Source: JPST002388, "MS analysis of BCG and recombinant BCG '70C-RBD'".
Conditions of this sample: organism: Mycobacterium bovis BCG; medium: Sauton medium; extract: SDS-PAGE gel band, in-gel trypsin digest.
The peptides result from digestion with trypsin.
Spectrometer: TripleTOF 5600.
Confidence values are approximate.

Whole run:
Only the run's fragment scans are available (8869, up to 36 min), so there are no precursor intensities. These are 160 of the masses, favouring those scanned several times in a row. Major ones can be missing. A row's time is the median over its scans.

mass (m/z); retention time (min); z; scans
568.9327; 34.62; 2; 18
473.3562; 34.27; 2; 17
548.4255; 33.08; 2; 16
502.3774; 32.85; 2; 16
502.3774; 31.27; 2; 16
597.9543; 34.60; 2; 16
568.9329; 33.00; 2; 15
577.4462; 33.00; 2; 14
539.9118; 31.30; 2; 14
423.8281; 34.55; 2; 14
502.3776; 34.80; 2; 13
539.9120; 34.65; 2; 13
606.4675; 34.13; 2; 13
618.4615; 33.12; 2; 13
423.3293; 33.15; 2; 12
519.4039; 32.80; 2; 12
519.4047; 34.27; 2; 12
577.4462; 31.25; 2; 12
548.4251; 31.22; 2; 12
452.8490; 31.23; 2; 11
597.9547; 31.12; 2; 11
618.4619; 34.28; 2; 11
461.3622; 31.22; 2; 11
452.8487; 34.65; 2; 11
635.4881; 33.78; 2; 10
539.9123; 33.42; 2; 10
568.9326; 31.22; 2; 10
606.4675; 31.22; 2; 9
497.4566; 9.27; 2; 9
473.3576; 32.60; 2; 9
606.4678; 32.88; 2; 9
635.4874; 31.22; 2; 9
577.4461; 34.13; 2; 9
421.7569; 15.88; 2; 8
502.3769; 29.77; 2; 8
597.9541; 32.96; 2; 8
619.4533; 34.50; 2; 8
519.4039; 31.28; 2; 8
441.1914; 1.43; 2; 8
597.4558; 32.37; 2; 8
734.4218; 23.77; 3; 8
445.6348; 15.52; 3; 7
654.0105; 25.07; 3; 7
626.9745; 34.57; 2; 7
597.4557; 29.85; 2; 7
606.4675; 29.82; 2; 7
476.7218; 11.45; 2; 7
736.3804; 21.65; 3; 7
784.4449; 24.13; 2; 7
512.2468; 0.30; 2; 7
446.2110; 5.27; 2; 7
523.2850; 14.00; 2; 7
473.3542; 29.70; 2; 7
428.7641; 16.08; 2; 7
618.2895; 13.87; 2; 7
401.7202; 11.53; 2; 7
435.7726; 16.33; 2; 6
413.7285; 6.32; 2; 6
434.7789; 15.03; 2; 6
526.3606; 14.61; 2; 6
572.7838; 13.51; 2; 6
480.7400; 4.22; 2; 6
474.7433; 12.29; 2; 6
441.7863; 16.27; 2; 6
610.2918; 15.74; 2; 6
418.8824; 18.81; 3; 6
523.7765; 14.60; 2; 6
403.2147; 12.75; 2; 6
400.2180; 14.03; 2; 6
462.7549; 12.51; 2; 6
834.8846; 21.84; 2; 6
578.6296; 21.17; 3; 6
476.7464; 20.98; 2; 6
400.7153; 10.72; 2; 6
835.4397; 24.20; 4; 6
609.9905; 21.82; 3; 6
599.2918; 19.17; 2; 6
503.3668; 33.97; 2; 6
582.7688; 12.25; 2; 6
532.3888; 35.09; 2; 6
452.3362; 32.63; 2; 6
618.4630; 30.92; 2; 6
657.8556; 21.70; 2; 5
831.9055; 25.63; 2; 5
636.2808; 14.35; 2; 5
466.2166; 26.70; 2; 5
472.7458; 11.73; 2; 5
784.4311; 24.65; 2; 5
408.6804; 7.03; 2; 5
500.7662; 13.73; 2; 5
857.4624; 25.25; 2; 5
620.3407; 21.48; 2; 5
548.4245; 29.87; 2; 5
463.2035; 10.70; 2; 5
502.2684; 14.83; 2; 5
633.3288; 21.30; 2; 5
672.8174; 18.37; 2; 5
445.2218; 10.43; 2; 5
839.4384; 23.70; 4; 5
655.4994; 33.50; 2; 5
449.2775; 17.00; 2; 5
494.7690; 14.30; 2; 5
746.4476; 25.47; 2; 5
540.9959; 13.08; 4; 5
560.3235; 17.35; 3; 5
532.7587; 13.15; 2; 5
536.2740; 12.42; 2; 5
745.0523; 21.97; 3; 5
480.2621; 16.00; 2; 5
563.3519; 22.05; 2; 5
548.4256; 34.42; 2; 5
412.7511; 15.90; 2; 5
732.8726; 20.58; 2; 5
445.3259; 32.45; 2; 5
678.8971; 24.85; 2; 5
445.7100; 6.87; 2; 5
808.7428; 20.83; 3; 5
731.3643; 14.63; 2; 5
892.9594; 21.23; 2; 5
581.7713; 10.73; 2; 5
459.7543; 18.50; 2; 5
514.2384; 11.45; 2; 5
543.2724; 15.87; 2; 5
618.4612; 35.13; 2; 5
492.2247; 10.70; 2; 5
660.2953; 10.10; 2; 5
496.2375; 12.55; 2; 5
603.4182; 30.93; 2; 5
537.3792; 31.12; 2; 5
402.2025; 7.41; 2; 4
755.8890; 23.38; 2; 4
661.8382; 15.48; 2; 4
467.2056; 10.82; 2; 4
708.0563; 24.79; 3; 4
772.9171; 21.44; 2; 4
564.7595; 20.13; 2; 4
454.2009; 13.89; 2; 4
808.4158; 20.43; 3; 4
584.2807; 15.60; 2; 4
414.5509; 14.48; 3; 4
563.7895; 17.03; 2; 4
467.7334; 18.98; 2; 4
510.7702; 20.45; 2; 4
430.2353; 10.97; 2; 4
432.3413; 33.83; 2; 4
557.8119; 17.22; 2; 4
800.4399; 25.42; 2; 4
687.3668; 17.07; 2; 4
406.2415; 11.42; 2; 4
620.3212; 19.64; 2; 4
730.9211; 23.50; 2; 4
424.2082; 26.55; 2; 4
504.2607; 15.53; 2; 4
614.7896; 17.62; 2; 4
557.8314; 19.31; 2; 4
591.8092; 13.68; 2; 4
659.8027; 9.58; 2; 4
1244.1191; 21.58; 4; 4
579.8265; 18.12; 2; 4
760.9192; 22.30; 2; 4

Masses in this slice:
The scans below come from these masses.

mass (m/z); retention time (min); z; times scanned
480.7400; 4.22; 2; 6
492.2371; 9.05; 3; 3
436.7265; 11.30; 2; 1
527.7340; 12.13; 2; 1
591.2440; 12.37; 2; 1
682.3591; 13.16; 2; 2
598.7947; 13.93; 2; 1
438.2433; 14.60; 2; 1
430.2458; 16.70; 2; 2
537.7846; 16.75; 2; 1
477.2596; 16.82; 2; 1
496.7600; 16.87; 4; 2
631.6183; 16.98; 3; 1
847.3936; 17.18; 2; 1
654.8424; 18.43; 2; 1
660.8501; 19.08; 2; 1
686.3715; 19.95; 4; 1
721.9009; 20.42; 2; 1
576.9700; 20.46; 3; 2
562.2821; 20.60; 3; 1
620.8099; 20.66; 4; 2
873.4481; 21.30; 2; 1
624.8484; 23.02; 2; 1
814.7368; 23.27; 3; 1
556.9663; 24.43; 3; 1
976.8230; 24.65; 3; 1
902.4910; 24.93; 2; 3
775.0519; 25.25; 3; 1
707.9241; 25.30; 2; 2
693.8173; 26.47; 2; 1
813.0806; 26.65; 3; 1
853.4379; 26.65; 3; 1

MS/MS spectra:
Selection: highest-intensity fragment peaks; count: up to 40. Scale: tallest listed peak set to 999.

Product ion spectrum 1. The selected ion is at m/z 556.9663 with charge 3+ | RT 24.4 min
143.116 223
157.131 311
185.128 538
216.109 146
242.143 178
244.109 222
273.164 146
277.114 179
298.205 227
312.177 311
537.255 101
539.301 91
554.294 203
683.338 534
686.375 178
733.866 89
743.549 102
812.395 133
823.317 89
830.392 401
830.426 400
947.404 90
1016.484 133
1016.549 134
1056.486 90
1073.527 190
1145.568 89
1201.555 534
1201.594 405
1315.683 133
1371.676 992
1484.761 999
Proposed peptide: AILGIGAGWFELEHR [near certain]
Ion assignments:
a2+ 157.131
b2+ 185.128
int. GW 244.109
y2+ 312.177
y8++ 537.255
y4+ 554.294
y5+ 683.338
y6-H2O+ 812.395
y6+ 830.426
y7+ 1016.484
y8-NH3+ 1056.486
y8+ 1073.527
y10+ 1201.594
y12+ 1371.676
y13+ 1484.761

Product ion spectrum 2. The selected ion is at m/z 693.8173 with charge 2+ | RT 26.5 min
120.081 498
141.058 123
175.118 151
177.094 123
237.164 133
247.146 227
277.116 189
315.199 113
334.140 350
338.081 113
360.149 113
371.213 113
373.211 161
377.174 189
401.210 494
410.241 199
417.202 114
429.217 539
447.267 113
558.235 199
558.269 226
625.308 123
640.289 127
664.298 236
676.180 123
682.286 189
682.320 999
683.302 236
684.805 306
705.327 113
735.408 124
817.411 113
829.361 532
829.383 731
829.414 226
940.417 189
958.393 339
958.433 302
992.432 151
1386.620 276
Proposed peptide: [Gln->pyro-Glu]-QLGFEFGTFSDR [very likely]
Ion assignments:
Imm-F 120.081
y1+ 175.118
int. GFE 334.140
y3-NH3+ 360.149
y3+ 377.174
b4+ 429.217
y6-H2O+ 664.298
y6+ 682.320
precursor-H2O++ 684.805
b6+ 705.327
y7+ 829.383
y8-H2O+ 940.417
y8+ 958.433
b9-H2O+ 992.432

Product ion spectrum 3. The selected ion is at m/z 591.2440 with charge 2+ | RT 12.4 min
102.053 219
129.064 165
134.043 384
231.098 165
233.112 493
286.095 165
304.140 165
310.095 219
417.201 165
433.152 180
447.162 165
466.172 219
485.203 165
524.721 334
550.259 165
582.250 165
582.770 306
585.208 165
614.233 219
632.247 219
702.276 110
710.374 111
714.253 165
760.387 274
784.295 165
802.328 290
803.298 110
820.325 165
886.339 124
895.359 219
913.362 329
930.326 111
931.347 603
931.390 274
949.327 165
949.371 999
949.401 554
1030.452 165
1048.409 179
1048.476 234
Proposed peptide: GAASSEESTEVD [near certain]
Ion assignments:
Imm-E 102.053
b2+ 129.064
y1+ 134.043
int. TE 231.098
y2+ 233.112
int. SSEE 433.152
b6-H2O+ 485.203
b7-H2O+ 614.233
b7+ 632.247
b9-H2O+ 802.328
b9+ 820.325
y8+ 895.359
b10-H2O+ 931.347
b10+ 949.371

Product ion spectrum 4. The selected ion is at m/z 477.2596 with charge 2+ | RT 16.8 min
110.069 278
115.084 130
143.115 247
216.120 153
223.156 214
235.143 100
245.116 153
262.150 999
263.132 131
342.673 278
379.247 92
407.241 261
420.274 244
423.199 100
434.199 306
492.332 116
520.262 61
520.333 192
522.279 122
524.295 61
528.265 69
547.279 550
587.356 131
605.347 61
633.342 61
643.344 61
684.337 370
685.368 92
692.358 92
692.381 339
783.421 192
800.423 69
Proposed peptide: GLVHIGDSR [near certain]
Ion assignments:
Imm-H 110.069
y2+ 262.150
y6++ 342.673
a4+ 379.247
b4+ 407.241
int. HIGD 423.199
y4+ 434.199
a5+ 492.332
b5+ 520.333
y5+ 547.279
y6+ 684.337
b7+ 692.381
y7+ 783.421

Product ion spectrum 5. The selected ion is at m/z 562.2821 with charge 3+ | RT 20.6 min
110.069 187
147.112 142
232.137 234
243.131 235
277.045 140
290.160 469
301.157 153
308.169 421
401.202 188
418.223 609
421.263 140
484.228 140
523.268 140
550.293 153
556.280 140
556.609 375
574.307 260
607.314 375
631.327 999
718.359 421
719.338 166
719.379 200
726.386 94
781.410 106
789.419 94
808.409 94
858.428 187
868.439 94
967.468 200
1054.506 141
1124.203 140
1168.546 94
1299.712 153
Proposed peptide: GIHLLDC[Carbamidomethyl]GTSGGVWGR [very likely]
Ion assignments:
Imm-H 110.069
y2+ 232.137
b3-H2O+ 290.160
b3+ 308.169
y8-H2O++ 401.202
y3+ 418.223
b4+ 421.263
b9++ 484.228
precursor-H2O+++ 556.280
precursor-NH3+++ 556.609
y5+ 574.307
y6+ 631.327
y7+ 718.359
y9-H2O+ 858.428
b9+ 967.468
b10+ 1054.506
b12+ 1168.546

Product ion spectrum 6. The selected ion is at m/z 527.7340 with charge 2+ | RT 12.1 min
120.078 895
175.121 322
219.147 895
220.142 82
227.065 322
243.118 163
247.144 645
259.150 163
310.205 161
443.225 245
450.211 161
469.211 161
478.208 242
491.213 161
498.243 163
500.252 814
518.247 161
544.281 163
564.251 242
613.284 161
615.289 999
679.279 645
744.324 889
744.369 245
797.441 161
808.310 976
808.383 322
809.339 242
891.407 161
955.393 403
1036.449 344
Proposed peptide: VFEDGGQM[Oxidation]R [near certain]
Ion assignments:
y1+ 175.121
a2+ 219.147
b2+ 247.144
y3+ 450.211
y8++ 478.208
b4+ 491.213
y5+ 564.251
y6-CH4SO+ 615.289
y6+ 679.279
y7-CH4SO+ 744.324
y7+ 808.310
y8+ 955.393

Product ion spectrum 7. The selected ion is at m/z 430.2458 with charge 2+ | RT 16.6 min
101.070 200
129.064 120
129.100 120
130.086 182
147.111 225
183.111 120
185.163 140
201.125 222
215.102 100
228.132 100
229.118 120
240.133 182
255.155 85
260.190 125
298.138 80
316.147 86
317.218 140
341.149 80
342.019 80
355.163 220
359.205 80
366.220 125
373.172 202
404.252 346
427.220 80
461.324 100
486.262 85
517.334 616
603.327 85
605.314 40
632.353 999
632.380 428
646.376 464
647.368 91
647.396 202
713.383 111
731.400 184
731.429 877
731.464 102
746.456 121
Proposed peptide: QVVEGLSK [very likely]
Ion assignments:
a1+ 101.070
y1-H2O+ 129.100
y1-NH3+ 130.086
y1+ 147.111
b2+ 228.132
y7++ 366.220
y4+ 404.252
y6+ 632.353
b7+ 713.383
y7+ 731.429

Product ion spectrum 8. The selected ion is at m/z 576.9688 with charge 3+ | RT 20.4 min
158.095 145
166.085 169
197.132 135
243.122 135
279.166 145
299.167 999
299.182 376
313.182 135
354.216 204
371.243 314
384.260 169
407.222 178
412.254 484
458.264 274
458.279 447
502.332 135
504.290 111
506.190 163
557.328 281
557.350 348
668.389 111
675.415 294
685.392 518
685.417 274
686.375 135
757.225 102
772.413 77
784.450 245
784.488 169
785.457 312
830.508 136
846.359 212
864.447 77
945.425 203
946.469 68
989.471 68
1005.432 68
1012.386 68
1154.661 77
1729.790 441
Proposed peptide: GQM[Oxidation]LEVGDVVQVSPVR [near certain]
Ion assignments:
a2+ 158.095
y3-NH3+ 354.216
y3+ 371.243
y4+ 458.279
y5+ 557.350
y6-NH3+ 668.389
y6+ 685.392
y14++ 772.413
b8+ 846.359
b9+ 945.425
y11+ 1154.661

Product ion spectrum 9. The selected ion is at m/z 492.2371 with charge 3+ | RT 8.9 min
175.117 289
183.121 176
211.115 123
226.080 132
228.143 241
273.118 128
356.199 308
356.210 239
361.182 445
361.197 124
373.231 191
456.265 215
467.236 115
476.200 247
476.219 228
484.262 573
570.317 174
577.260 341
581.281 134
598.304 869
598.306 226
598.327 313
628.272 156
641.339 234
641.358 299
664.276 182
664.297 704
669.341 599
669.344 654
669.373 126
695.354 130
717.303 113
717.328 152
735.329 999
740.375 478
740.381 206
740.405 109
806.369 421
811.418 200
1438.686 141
Proposed peptide: RAQQNAAASTDADR [near certain]
Ion assignments:
y1+ 175.117
b2-NH3+ 211.115
b2+ 228.143
y2-NH3+ 273.118
b3+ 356.199
y3+ 361.182
a4+ 456.265
b4-NH3+ 467.236
y4+ 476.219
b4+ 484.262
y5+ 577.260
b5-NH3+ 581.281
b5+ 598.306
y6+ 664.297
b6+ 669.344
y7-H2O+ 717.328
y7+ 735.329
b7+ 740.381
y8+ 806.369
b8+ 811.418

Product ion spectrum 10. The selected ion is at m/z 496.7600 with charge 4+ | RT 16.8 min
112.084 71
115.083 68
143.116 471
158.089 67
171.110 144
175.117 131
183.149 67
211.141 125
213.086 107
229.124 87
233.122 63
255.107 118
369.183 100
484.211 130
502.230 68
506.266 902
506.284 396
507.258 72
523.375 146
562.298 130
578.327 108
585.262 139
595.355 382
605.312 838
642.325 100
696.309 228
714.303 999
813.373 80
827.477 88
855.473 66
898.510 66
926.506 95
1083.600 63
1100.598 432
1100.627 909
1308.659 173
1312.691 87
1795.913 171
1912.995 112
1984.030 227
Proposed peptide: AVETDRPDPLIRDPYAR [very likely]
Ion assignments:
a2+ 143.116
b2+ 171.110
y1+ 175.117
int. PL-CO 183.149
int. PL 211.141
int. PD 213.086
int. DRPD 484.211
y4+ 506.266
y14+++ 562.298
int. PLIRD 595.355
y15+++ 605.312
y9-NH3+ 1083.600
y9+ 1100.627
y11+ 1312.691
y15-H2O+ 1795.913
y16+ 1912.995
precursor+ 1984.030

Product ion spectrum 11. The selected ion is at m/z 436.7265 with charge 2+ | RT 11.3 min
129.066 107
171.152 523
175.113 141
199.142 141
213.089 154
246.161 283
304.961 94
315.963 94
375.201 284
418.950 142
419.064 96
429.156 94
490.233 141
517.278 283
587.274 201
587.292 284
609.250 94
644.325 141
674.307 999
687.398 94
Proposed peptide: VVSPDEAR [near certain]
Ion assignments:
a2+ 171.152
b2+ 199.142
y3+ 375.201
int. SPDE 429.156
y4+ 490.233
y5+ 587.274
y6+ 674.307

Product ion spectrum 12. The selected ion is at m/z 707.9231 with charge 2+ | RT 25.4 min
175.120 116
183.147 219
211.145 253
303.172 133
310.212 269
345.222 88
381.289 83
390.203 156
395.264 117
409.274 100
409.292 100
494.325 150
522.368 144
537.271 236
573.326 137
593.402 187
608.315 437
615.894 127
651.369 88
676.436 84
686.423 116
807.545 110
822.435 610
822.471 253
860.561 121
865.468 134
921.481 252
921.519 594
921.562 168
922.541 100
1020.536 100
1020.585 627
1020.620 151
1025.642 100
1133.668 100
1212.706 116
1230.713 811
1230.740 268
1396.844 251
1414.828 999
Proposed peptide: IAPIVVLTAFSQR [near certain]
Ion assignments:
y1+ 175.120
int. PI 211.145
y2+ 303.172
int. PIV 310.212
y3+ 390.203
b4+ 395.264
b5+ 494.325
int. PIVVL 522.368
y4+ 537.271
b6+ 593.402
y5+ 608.315
b8+ 807.545
y7+ 822.435
b9-H2O+ 860.561
y8+ 921.519
y9+ 1020.585
b10+ 1025.642
y10+ 1133.668
y11-H2O+ 1212.706
y11+ 1230.713

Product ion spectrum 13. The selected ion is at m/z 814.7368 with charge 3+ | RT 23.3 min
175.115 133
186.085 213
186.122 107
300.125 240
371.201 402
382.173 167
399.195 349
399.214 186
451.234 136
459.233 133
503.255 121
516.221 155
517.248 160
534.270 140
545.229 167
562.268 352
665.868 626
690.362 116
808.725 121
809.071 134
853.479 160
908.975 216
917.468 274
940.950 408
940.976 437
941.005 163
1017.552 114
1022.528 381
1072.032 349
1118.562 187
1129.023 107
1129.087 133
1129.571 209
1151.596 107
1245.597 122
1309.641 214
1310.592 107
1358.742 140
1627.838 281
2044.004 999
Proposed peptide: GQNVYPM[Oxidation]TLLGTFSPYM[Oxidation]VVHR [very likely]
Ion assignments:
b2+ 186.085
b3+ 300.125
a4+ 371.201
b4-NH3+ 382.173
b4+ 399.195
y7++ 459.233
b5-NH3+ 545.229
b5+ 562.268
precursor-H2O+++ 808.725
precursor-NH3+++ 809.071
y16-CH4SO++ 908.975
y7+ 917.468
y16++ 940.976
y18++ 1072.032
y11+ 1309.641
y17+ 2044.004

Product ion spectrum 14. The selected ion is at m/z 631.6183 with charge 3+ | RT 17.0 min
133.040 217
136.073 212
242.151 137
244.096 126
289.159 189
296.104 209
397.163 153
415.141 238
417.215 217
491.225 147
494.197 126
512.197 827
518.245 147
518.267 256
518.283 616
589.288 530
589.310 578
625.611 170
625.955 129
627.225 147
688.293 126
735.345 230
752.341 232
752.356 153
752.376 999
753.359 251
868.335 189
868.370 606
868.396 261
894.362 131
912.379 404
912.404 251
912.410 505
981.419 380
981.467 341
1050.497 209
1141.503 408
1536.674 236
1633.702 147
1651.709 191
Proposed peptide: LQDPPSDDIC[Carbamidomethyl]YATQNR [near certain]
Ion assignments:
b2+ 242.151
int. QD 244.096
y2+ 289.159
y3+ 417.215
y4+ 518.267
y5+ 589.310
precursor-H2O+++ 625.611
precursor-NH3+++ 625.955
b7-H2O+ 735.345
y6+ 752.376
b8+ 868.370
y7+ 912.404
b9+ 981.467
b10+ 1141.503
y13+ 1536.674
y14-H2O+ 1633.702
y14+ 1651.709

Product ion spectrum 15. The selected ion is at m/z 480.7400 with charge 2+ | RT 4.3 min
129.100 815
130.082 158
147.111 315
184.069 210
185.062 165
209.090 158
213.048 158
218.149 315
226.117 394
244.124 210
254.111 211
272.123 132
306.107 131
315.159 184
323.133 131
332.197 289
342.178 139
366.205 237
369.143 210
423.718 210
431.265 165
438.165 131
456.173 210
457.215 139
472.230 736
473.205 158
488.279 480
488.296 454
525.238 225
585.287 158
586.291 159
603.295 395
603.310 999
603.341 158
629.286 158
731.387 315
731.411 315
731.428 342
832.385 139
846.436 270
Proposed peptide: NDKDGVNAK [near certain]
Ion assignments:
y1+ 147.111
b2-NH3+ 213.048
y2+ 218.149
int. DGV 272.123
y3+ 332.197
int. GVNA 342.178
y7++ 366.205
y8++ 423.718
y4+ 431.265
b4-NH3+ 456.173
precursor-NH3++ 472.230
b4+ 473.205
y5+ 488.279
y6-NH3+ 586.291
y6+ 603.310
b6+ 629.286
y7+ 731.411
y8+ 846.436

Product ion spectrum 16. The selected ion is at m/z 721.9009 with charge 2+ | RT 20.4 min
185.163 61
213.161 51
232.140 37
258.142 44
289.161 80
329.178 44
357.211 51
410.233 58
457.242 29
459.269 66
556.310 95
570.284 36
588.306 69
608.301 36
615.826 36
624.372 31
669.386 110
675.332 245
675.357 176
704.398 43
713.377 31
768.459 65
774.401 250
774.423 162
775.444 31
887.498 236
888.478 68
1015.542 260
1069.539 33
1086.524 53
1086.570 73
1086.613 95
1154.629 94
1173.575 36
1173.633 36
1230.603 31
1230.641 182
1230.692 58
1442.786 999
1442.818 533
Proposed peptide: VLGSAQLVSEAVGGR [near certain]
Ion assignments:
a2+ 185.163
b2+ 213.161
y2+ 232.140
int. LGS 258.142
y3+ 289.161
int. LGSA 329.178
b4+ 357.211
b5-H2O+ 410.233
y5+ 459.269
b6+ 556.310
y6+ 588.306
y13++ 615.826
b7+ 669.386
y7+ 675.332
precursor-NH3++ 713.377
b8+ 768.459
y8+ 774.401
y9+ 887.498
y10+ 1015.542
y11+ 1086.570
b12+ 1154.629
y12+ 1173.633
y13+ 1230.641
precursor+ 1442.786

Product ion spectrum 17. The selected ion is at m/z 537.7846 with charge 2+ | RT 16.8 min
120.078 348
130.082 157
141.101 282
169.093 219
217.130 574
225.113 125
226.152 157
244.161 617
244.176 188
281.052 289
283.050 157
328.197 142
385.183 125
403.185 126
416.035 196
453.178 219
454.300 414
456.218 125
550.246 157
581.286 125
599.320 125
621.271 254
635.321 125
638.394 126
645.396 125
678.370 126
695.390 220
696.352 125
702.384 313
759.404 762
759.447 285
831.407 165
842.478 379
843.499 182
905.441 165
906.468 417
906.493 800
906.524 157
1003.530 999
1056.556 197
Proposed peptide: APFGTM[Oxidation]PLPK [near certain]
Ion assignments:
Imm-F 120.078
a2+ 141.101
y2+ 244.161
int. FGTM[Oxidation] 453.178
y4+ 454.300
b5-H2O+ 456.218
b6+ 621.271
y6+ 702.384
y7+ 759.404
b8+ 831.407
y8-CH4SO+ 842.478
y8+ 906.468
y9+ 1003.530

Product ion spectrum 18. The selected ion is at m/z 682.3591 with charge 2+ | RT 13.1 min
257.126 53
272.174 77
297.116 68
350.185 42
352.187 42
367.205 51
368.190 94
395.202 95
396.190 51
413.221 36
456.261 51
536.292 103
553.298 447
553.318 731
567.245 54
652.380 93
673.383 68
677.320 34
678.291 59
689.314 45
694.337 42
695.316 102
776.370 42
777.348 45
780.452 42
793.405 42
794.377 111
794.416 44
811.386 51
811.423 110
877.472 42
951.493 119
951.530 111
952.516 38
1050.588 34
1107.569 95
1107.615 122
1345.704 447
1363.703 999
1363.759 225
Proposed peptide: QQGVGNQVPPSPR [near certain]
Ion assignments:
b2+ 257.126
y2+ 272.174
b3-NH3+ 297.116
b4-H2O+ 395.202
b4-NH3+ 396.190
b4+ 413.221
y4+ 456.261
y5-NH3+ 536.292
y5+ 553.318
b6-NH3+ 567.245
y6+ 652.380
b7-H2O+ 694.337
b7-NH3+ 695.316
y7+ 780.452
b8-H2O+ 793.405
b8-NH3+ 794.377
b8+ 811.423
y8-NH3+ 877.472
y9+ 951.493
y10+ 1050.588
y11+ 1107.569

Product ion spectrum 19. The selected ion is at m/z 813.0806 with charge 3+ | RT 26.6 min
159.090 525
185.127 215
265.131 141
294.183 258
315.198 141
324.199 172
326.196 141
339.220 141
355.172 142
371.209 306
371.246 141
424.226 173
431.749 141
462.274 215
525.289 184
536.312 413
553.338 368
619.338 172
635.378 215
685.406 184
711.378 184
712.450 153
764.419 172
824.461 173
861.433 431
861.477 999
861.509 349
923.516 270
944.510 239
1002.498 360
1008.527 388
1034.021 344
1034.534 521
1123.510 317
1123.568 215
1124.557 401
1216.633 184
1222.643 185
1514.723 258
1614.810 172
Proposed peptide: LAWPVGSIVYEVDM[Oxidation]PEVIEFK [near certain]
Ion assignments:
Imm-W 159.090
b2+ 185.127
y2+ 294.183
b3+ 371.209
y4+ 536.312
int. PVGSIV 553.338
y5+ 635.378
b7+ 711.378
y6+ 764.419
b8+ 824.461
y7+ 861.477
y8-CH4SO+ 944.510
y8+ 1008.527
y18++ 1034.021
y12+ 1514.723

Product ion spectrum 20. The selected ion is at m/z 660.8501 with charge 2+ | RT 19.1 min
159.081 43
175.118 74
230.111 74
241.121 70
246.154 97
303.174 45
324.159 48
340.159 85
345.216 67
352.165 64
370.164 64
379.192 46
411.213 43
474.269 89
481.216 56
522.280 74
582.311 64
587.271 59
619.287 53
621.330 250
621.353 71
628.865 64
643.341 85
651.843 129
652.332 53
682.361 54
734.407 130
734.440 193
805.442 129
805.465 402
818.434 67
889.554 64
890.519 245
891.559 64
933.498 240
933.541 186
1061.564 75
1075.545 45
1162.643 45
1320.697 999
Proposed peptide: GTTQQALFEVAR [near certain]
Ion assignments:
y1+ 175.118
y2+ 246.154
y3+ 345.216
b4-H2O+ 370.164
y4+ 474.269
y9-H2O++ 522.280
b6+ 587.271
y5+ 621.330
precursor-H2O++ 651.843
precursor-NH3++ 652.332
b7-H2O+ 682.361
y6+ 734.407
y7+ 805.465
y8+ 933.498
y9+ 1061.564
b10+ 1075.545
y10+ 1162.643

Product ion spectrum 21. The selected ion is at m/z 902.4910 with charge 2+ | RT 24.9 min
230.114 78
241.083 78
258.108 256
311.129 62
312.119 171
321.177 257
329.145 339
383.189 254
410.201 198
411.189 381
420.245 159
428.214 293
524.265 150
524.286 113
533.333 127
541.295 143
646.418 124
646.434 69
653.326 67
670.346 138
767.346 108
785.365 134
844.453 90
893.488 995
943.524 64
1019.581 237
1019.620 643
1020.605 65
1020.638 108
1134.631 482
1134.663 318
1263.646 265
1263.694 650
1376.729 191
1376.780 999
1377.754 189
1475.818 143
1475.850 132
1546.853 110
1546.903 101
Proposed peptide: QEAVLEDPYILLVSSK [near certain]
Ion assignments:
a2+ 230.114
b2-NH3+ 241.083
b2+ 258.108
b3-H2O+ 311.129
b3-NH3+ 312.119
y3+ 321.177
b3+ 329.145
b4-H2O+ 410.201
b4-NH3+ 411.189
y4+ 420.245
b4+ 428.214
b5-NH3+ 524.265
y5+ 533.333
b5+ 541.295
y6+ 646.418
b6-NH3+ 653.326
b6+ 670.346
b7-H2O+ 767.346
b7+ 785.365
precursor-H2O++ 893.488
y9+ 1019.620
y10+ 1134.631
y11+ 1263.694
y12+ 1376.780
y13+ 1475.850
y14+ 1546.853

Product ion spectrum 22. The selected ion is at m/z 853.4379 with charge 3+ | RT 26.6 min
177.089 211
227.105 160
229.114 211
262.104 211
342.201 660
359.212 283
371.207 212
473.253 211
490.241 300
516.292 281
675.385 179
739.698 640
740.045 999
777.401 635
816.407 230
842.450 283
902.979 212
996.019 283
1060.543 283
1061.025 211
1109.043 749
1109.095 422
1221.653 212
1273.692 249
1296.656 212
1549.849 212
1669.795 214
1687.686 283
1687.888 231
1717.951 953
Proposed peptide: LDLPEDASPAYLGFNLFQHAIAR [very likely]
Ion assignments:
b3+ 342.201
y7+ 842.450
y16++ 902.979
y18++ 996.019
y19++ 1060.543
y20++ 1109.043
y11+ 1273.692
y13+ 1549.849
y15+ 1717.951

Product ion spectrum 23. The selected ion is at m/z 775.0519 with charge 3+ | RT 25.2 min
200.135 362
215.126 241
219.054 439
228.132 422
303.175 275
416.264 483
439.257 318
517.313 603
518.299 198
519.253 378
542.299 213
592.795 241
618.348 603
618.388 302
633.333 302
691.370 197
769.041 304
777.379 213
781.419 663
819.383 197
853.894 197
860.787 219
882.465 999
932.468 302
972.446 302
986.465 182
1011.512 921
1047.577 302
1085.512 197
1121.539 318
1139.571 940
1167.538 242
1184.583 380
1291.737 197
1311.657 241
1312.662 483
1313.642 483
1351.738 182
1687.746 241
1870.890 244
Proposed peptide: NIVTNEEGDLVQETYTTLAGR [near certain]
Ion assignments:
b2+ 228.132
y3+ 303.175
y4+ 416.264
y5+ 517.313
b5+ 542.299
y6+ 618.348
precursor-H2O+++ 769.041
y7+ 781.419
y8+ 882.465
y9+ 1011.512
b10+ 1085.512
y10-H2O+ 1121.539
y10+ 1139.571
b11-NH3+ 1167.538
b11+ 1184.583
b12+ 1312.662
y12+ 1351.738

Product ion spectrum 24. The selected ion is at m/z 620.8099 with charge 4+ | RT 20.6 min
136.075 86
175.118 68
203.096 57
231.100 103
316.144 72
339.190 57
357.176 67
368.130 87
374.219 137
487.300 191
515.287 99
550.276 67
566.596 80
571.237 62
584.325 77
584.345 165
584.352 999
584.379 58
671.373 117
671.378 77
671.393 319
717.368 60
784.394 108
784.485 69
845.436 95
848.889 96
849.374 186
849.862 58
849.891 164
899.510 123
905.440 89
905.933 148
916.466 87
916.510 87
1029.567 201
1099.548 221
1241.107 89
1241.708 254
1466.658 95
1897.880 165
Proposed peptide: TEM[Oxidation]GYPLHGHELSLDISPLQAR [very likely]
Ion assignments:
Imm-Y 136.075
y1+ 175.118
b2+ 231.100
int. M[Oxidation]GY 368.130
y3+ 374.219
y4+ 487.300
y5+ 584.352
y12++ 671.373
y6+ 671.378
b15++ 848.889
y8+ 899.510
b16++ 905.440

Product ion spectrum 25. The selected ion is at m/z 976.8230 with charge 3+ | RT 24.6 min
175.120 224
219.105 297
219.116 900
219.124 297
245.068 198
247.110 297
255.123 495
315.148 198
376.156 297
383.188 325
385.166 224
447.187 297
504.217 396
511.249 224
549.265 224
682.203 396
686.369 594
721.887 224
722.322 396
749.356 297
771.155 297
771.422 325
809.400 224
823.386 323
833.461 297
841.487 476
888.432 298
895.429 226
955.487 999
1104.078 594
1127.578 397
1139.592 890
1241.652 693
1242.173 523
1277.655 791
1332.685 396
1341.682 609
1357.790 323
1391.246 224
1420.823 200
Proposed peptide: M[Oxidation]VEAGFATVEDVDKAVVAGLSHPM[Oxidation]GPLR [very likely]
Ion assignments:
y1+ 175.120
a2+ 219.116
b2+ 247.110
b3+ 376.156
b4+ 447.187
b5+ 504.217
y6+ 686.369
b7+ 722.322
y21++ 1104.078
y22++ 1139.592
y24++ 1241.652
y13-NH3+ 1332.685
y26++ 1341.682

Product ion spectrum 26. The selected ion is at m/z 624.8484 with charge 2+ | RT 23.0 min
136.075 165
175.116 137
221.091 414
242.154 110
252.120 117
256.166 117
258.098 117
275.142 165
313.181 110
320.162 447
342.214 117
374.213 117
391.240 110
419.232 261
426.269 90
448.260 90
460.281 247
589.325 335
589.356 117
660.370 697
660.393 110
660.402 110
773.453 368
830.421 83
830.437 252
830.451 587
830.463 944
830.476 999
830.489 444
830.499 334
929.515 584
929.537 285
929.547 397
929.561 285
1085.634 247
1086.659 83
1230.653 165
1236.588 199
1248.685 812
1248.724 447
Proposed peptide: YGVVGLAETLAR [near certain]
Ion assignments:
Imm-Y 136.075
y1+ 175.116
b2+ 221.091
int. GVV 256.166
b3+ 320.162
y3-NH3+ 342.214
b4+ 419.232
y4+ 460.281
b6+ 589.325
b7+ 660.370
y7+ 773.453
y8+ 830.476
y9+ 929.537
y11+ 1085.634
precursor+ 1248.685

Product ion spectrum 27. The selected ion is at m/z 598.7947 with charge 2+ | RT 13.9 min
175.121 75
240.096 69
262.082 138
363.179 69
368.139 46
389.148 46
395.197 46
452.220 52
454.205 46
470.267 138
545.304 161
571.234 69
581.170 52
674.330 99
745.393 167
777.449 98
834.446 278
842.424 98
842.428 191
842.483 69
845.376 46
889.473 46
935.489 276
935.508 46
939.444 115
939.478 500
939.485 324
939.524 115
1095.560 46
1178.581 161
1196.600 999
Proposed peptide: EQPPAEGVVDR [very likely]
Ion assignments:
y1+ 175.121
b2-H2O+ 240.096
int. PPAE 395.197
b4+ 452.220
y4-H2O+ 470.267
y5+ 545.304
y7+ 745.393
y8+ 842.428
y9+ 939.485
precursor+ 1196.600

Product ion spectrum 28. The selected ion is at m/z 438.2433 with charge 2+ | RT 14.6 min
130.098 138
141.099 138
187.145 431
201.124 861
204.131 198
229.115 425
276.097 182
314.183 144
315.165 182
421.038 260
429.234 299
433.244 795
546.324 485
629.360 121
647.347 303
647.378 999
Proposed peptide: DLTITQGK [near certain]
Ion assignments:
a2+ 201.124
y2+ 204.131
b2+ 229.115
y3-H2O+ 314.183
y3-NH3+ 315.165
precursor-H2O++ 429.234
y4+ 433.244
y5+ 546.324
y6-H2O+ 629.360
y6+ 647.378

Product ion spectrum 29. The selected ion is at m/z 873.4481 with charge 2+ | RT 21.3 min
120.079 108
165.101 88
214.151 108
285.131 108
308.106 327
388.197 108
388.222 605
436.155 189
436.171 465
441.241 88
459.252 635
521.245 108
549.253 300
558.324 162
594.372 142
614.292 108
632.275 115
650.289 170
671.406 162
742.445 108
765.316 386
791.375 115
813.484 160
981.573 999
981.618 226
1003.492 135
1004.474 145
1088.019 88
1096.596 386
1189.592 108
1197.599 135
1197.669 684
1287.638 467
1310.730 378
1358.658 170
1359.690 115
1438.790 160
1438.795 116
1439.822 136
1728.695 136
Proposed peptide: FC[Carbamidomethyl]QITDPAAALVAPGSK [near certain]
Ion assignments:
Imm-F 120.079
b2+ 308.106
y4+ 388.222
b3+ 436.171
y5-H2O+ 441.241
y5+ 459.252
b4+ 549.253
y6+ 558.324
b5+ 650.289
y7+ 671.406
y8+ 742.445
b6+ 765.316
y9+ 813.484
y11+ 981.573
y12+ 1096.596
b12+ 1287.638
y14+ 1310.730
b13+ 1358.658
y15+ 1438.790

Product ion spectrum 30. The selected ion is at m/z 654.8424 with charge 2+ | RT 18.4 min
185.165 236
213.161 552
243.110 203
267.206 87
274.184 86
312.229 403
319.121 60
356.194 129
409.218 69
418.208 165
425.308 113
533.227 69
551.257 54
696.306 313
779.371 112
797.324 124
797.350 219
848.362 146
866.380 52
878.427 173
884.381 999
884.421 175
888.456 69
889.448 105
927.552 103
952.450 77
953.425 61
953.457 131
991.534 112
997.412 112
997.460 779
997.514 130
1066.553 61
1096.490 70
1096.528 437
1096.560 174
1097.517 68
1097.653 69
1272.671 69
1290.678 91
Proposed peptide: VLVLSTYDNER [near certain]
Ion assignments:
a2+ 185.165
b2+ 213.161
b3+ 312.229
y3+ 418.208
b4+ 425.308
y4+ 533.227
y5+ 696.306
y6+ 797.350
y7-H2O+ 866.380
y7+ 884.381
y8+ 997.460
y9+ 1096.528

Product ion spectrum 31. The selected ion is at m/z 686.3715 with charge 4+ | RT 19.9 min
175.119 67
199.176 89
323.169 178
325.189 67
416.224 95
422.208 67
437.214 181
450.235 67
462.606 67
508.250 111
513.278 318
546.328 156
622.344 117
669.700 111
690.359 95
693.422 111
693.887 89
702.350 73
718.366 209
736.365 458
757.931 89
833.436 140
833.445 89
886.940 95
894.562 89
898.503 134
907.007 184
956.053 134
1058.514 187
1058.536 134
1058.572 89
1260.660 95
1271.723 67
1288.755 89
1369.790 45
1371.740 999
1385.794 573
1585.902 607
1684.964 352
Proposed peptide: GLEHALDPPQVAEPHTRPPIGELLR [very likely]
Ion assignments:
y1+ 175.119
int. PPQ 323.169
int. PQV 325.189
b4+ 437.214
y12+++ 462.606
b5+ 508.250
y18+++ 669.700
b7-H2O+ 718.366
b7+ 736.365
y13++ 757.931
y16-NH3++ 898.503
y16++ 907.007
b10+ 1058.536
y11-NH3+ 1271.723
y11+ 1288.755
precursor++ 1371.740
y12+ 1385.794
y14+ 1585.902
y15+ 1684.964

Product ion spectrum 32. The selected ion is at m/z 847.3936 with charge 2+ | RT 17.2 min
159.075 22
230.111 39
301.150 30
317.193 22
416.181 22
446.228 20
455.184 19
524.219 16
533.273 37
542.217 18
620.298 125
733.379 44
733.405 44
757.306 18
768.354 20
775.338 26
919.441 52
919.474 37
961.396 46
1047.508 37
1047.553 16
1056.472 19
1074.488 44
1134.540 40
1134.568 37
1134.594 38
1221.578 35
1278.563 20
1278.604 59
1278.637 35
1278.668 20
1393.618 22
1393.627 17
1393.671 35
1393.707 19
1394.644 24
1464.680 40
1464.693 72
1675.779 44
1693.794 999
Proposed peptide: SAAADGSSQWISSEAAR [near certain]
Ion assignments:
b2+ 159.075
b3+ 230.111
b4+ 301.150
y3+ 317.193
b5+ 416.181
y4+ 446.228
b6-H2O+ 455.184
y5+ 533.273
b7-H2O+ 542.217
y6+ 620.298
y7+ 733.379
b9-H2O+ 757.306
y15++ 768.354
y8+ 919.474
b10+ 961.396
y9+ 1047.508
b11-H2O+ 1056.472
b11+ 1074.488
y10+ 1134.540
y11+ 1221.578
y12+ 1278.604
y13+ 1393.627
y14+ 1464.680

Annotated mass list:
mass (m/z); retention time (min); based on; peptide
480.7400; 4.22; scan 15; NDKDGVNAK
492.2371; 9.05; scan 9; RAQQNAAASTDADR
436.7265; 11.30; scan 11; VVSPDEAR
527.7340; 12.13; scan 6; VFEDGGQM[Oxidation]R
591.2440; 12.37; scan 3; GAASSEESTEVD
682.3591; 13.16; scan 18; QQGVGNQVPPSPR
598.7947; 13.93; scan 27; EQPPAEGVVDR
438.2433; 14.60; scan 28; DLTITQGK
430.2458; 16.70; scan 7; QVVEGLSK
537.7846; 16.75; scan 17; APFGTM[Oxidation]PLPK
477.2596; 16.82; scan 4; GLVHIGDSR
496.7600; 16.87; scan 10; AVETDRPDPLIRDPYAR
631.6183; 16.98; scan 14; LQDPPSDDIC[Carbamidomethyl]YATQNR
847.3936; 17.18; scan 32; SAAADGSSQWISSEAAR
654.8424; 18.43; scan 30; VLVLSTYDNER
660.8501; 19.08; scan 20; GTTQQALFEVAR
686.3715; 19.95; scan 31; GLEHALDPPQVAEPHTRPPIGELLR
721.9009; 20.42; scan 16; VLGSAQLVSEAVGGR
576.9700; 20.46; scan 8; GQM[Oxidation]LEVGDVVQVSPVR
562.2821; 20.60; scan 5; GIHLLDC[Carbamidomethyl]GTSGGVWGR
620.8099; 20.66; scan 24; TEM[Oxidation]GYPLHGHELSLDISPLQAR
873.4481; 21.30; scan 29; FC[Carbamidomethyl]QITDPAAALVAPGSK
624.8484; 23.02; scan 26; YGVVGLAETLAR
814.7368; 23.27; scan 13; GQNVYPM[Oxidation]TLLGTFSPYM[Oxidation]VVHR
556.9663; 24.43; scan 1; AILGIGAGWFELEHR
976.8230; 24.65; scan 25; M[Oxidation]VEAGFATVEDVDKAVVAGLSHPM[Oxidation]GPLR
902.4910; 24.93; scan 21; QEAVLEDPYILLVSSK
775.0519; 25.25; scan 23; NIVTNEEGDLVQETYTTLAGR
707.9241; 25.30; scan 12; IAPIVVLTAFSQR
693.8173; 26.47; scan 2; [Gln->pyro-Glu]-QLGFEFGTFSDR
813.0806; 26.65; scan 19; LAWPVGSIVYEVDM[Oxidation]PEVIEFK
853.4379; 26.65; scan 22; LDLPEDASPAYLGFNLFQHAIAR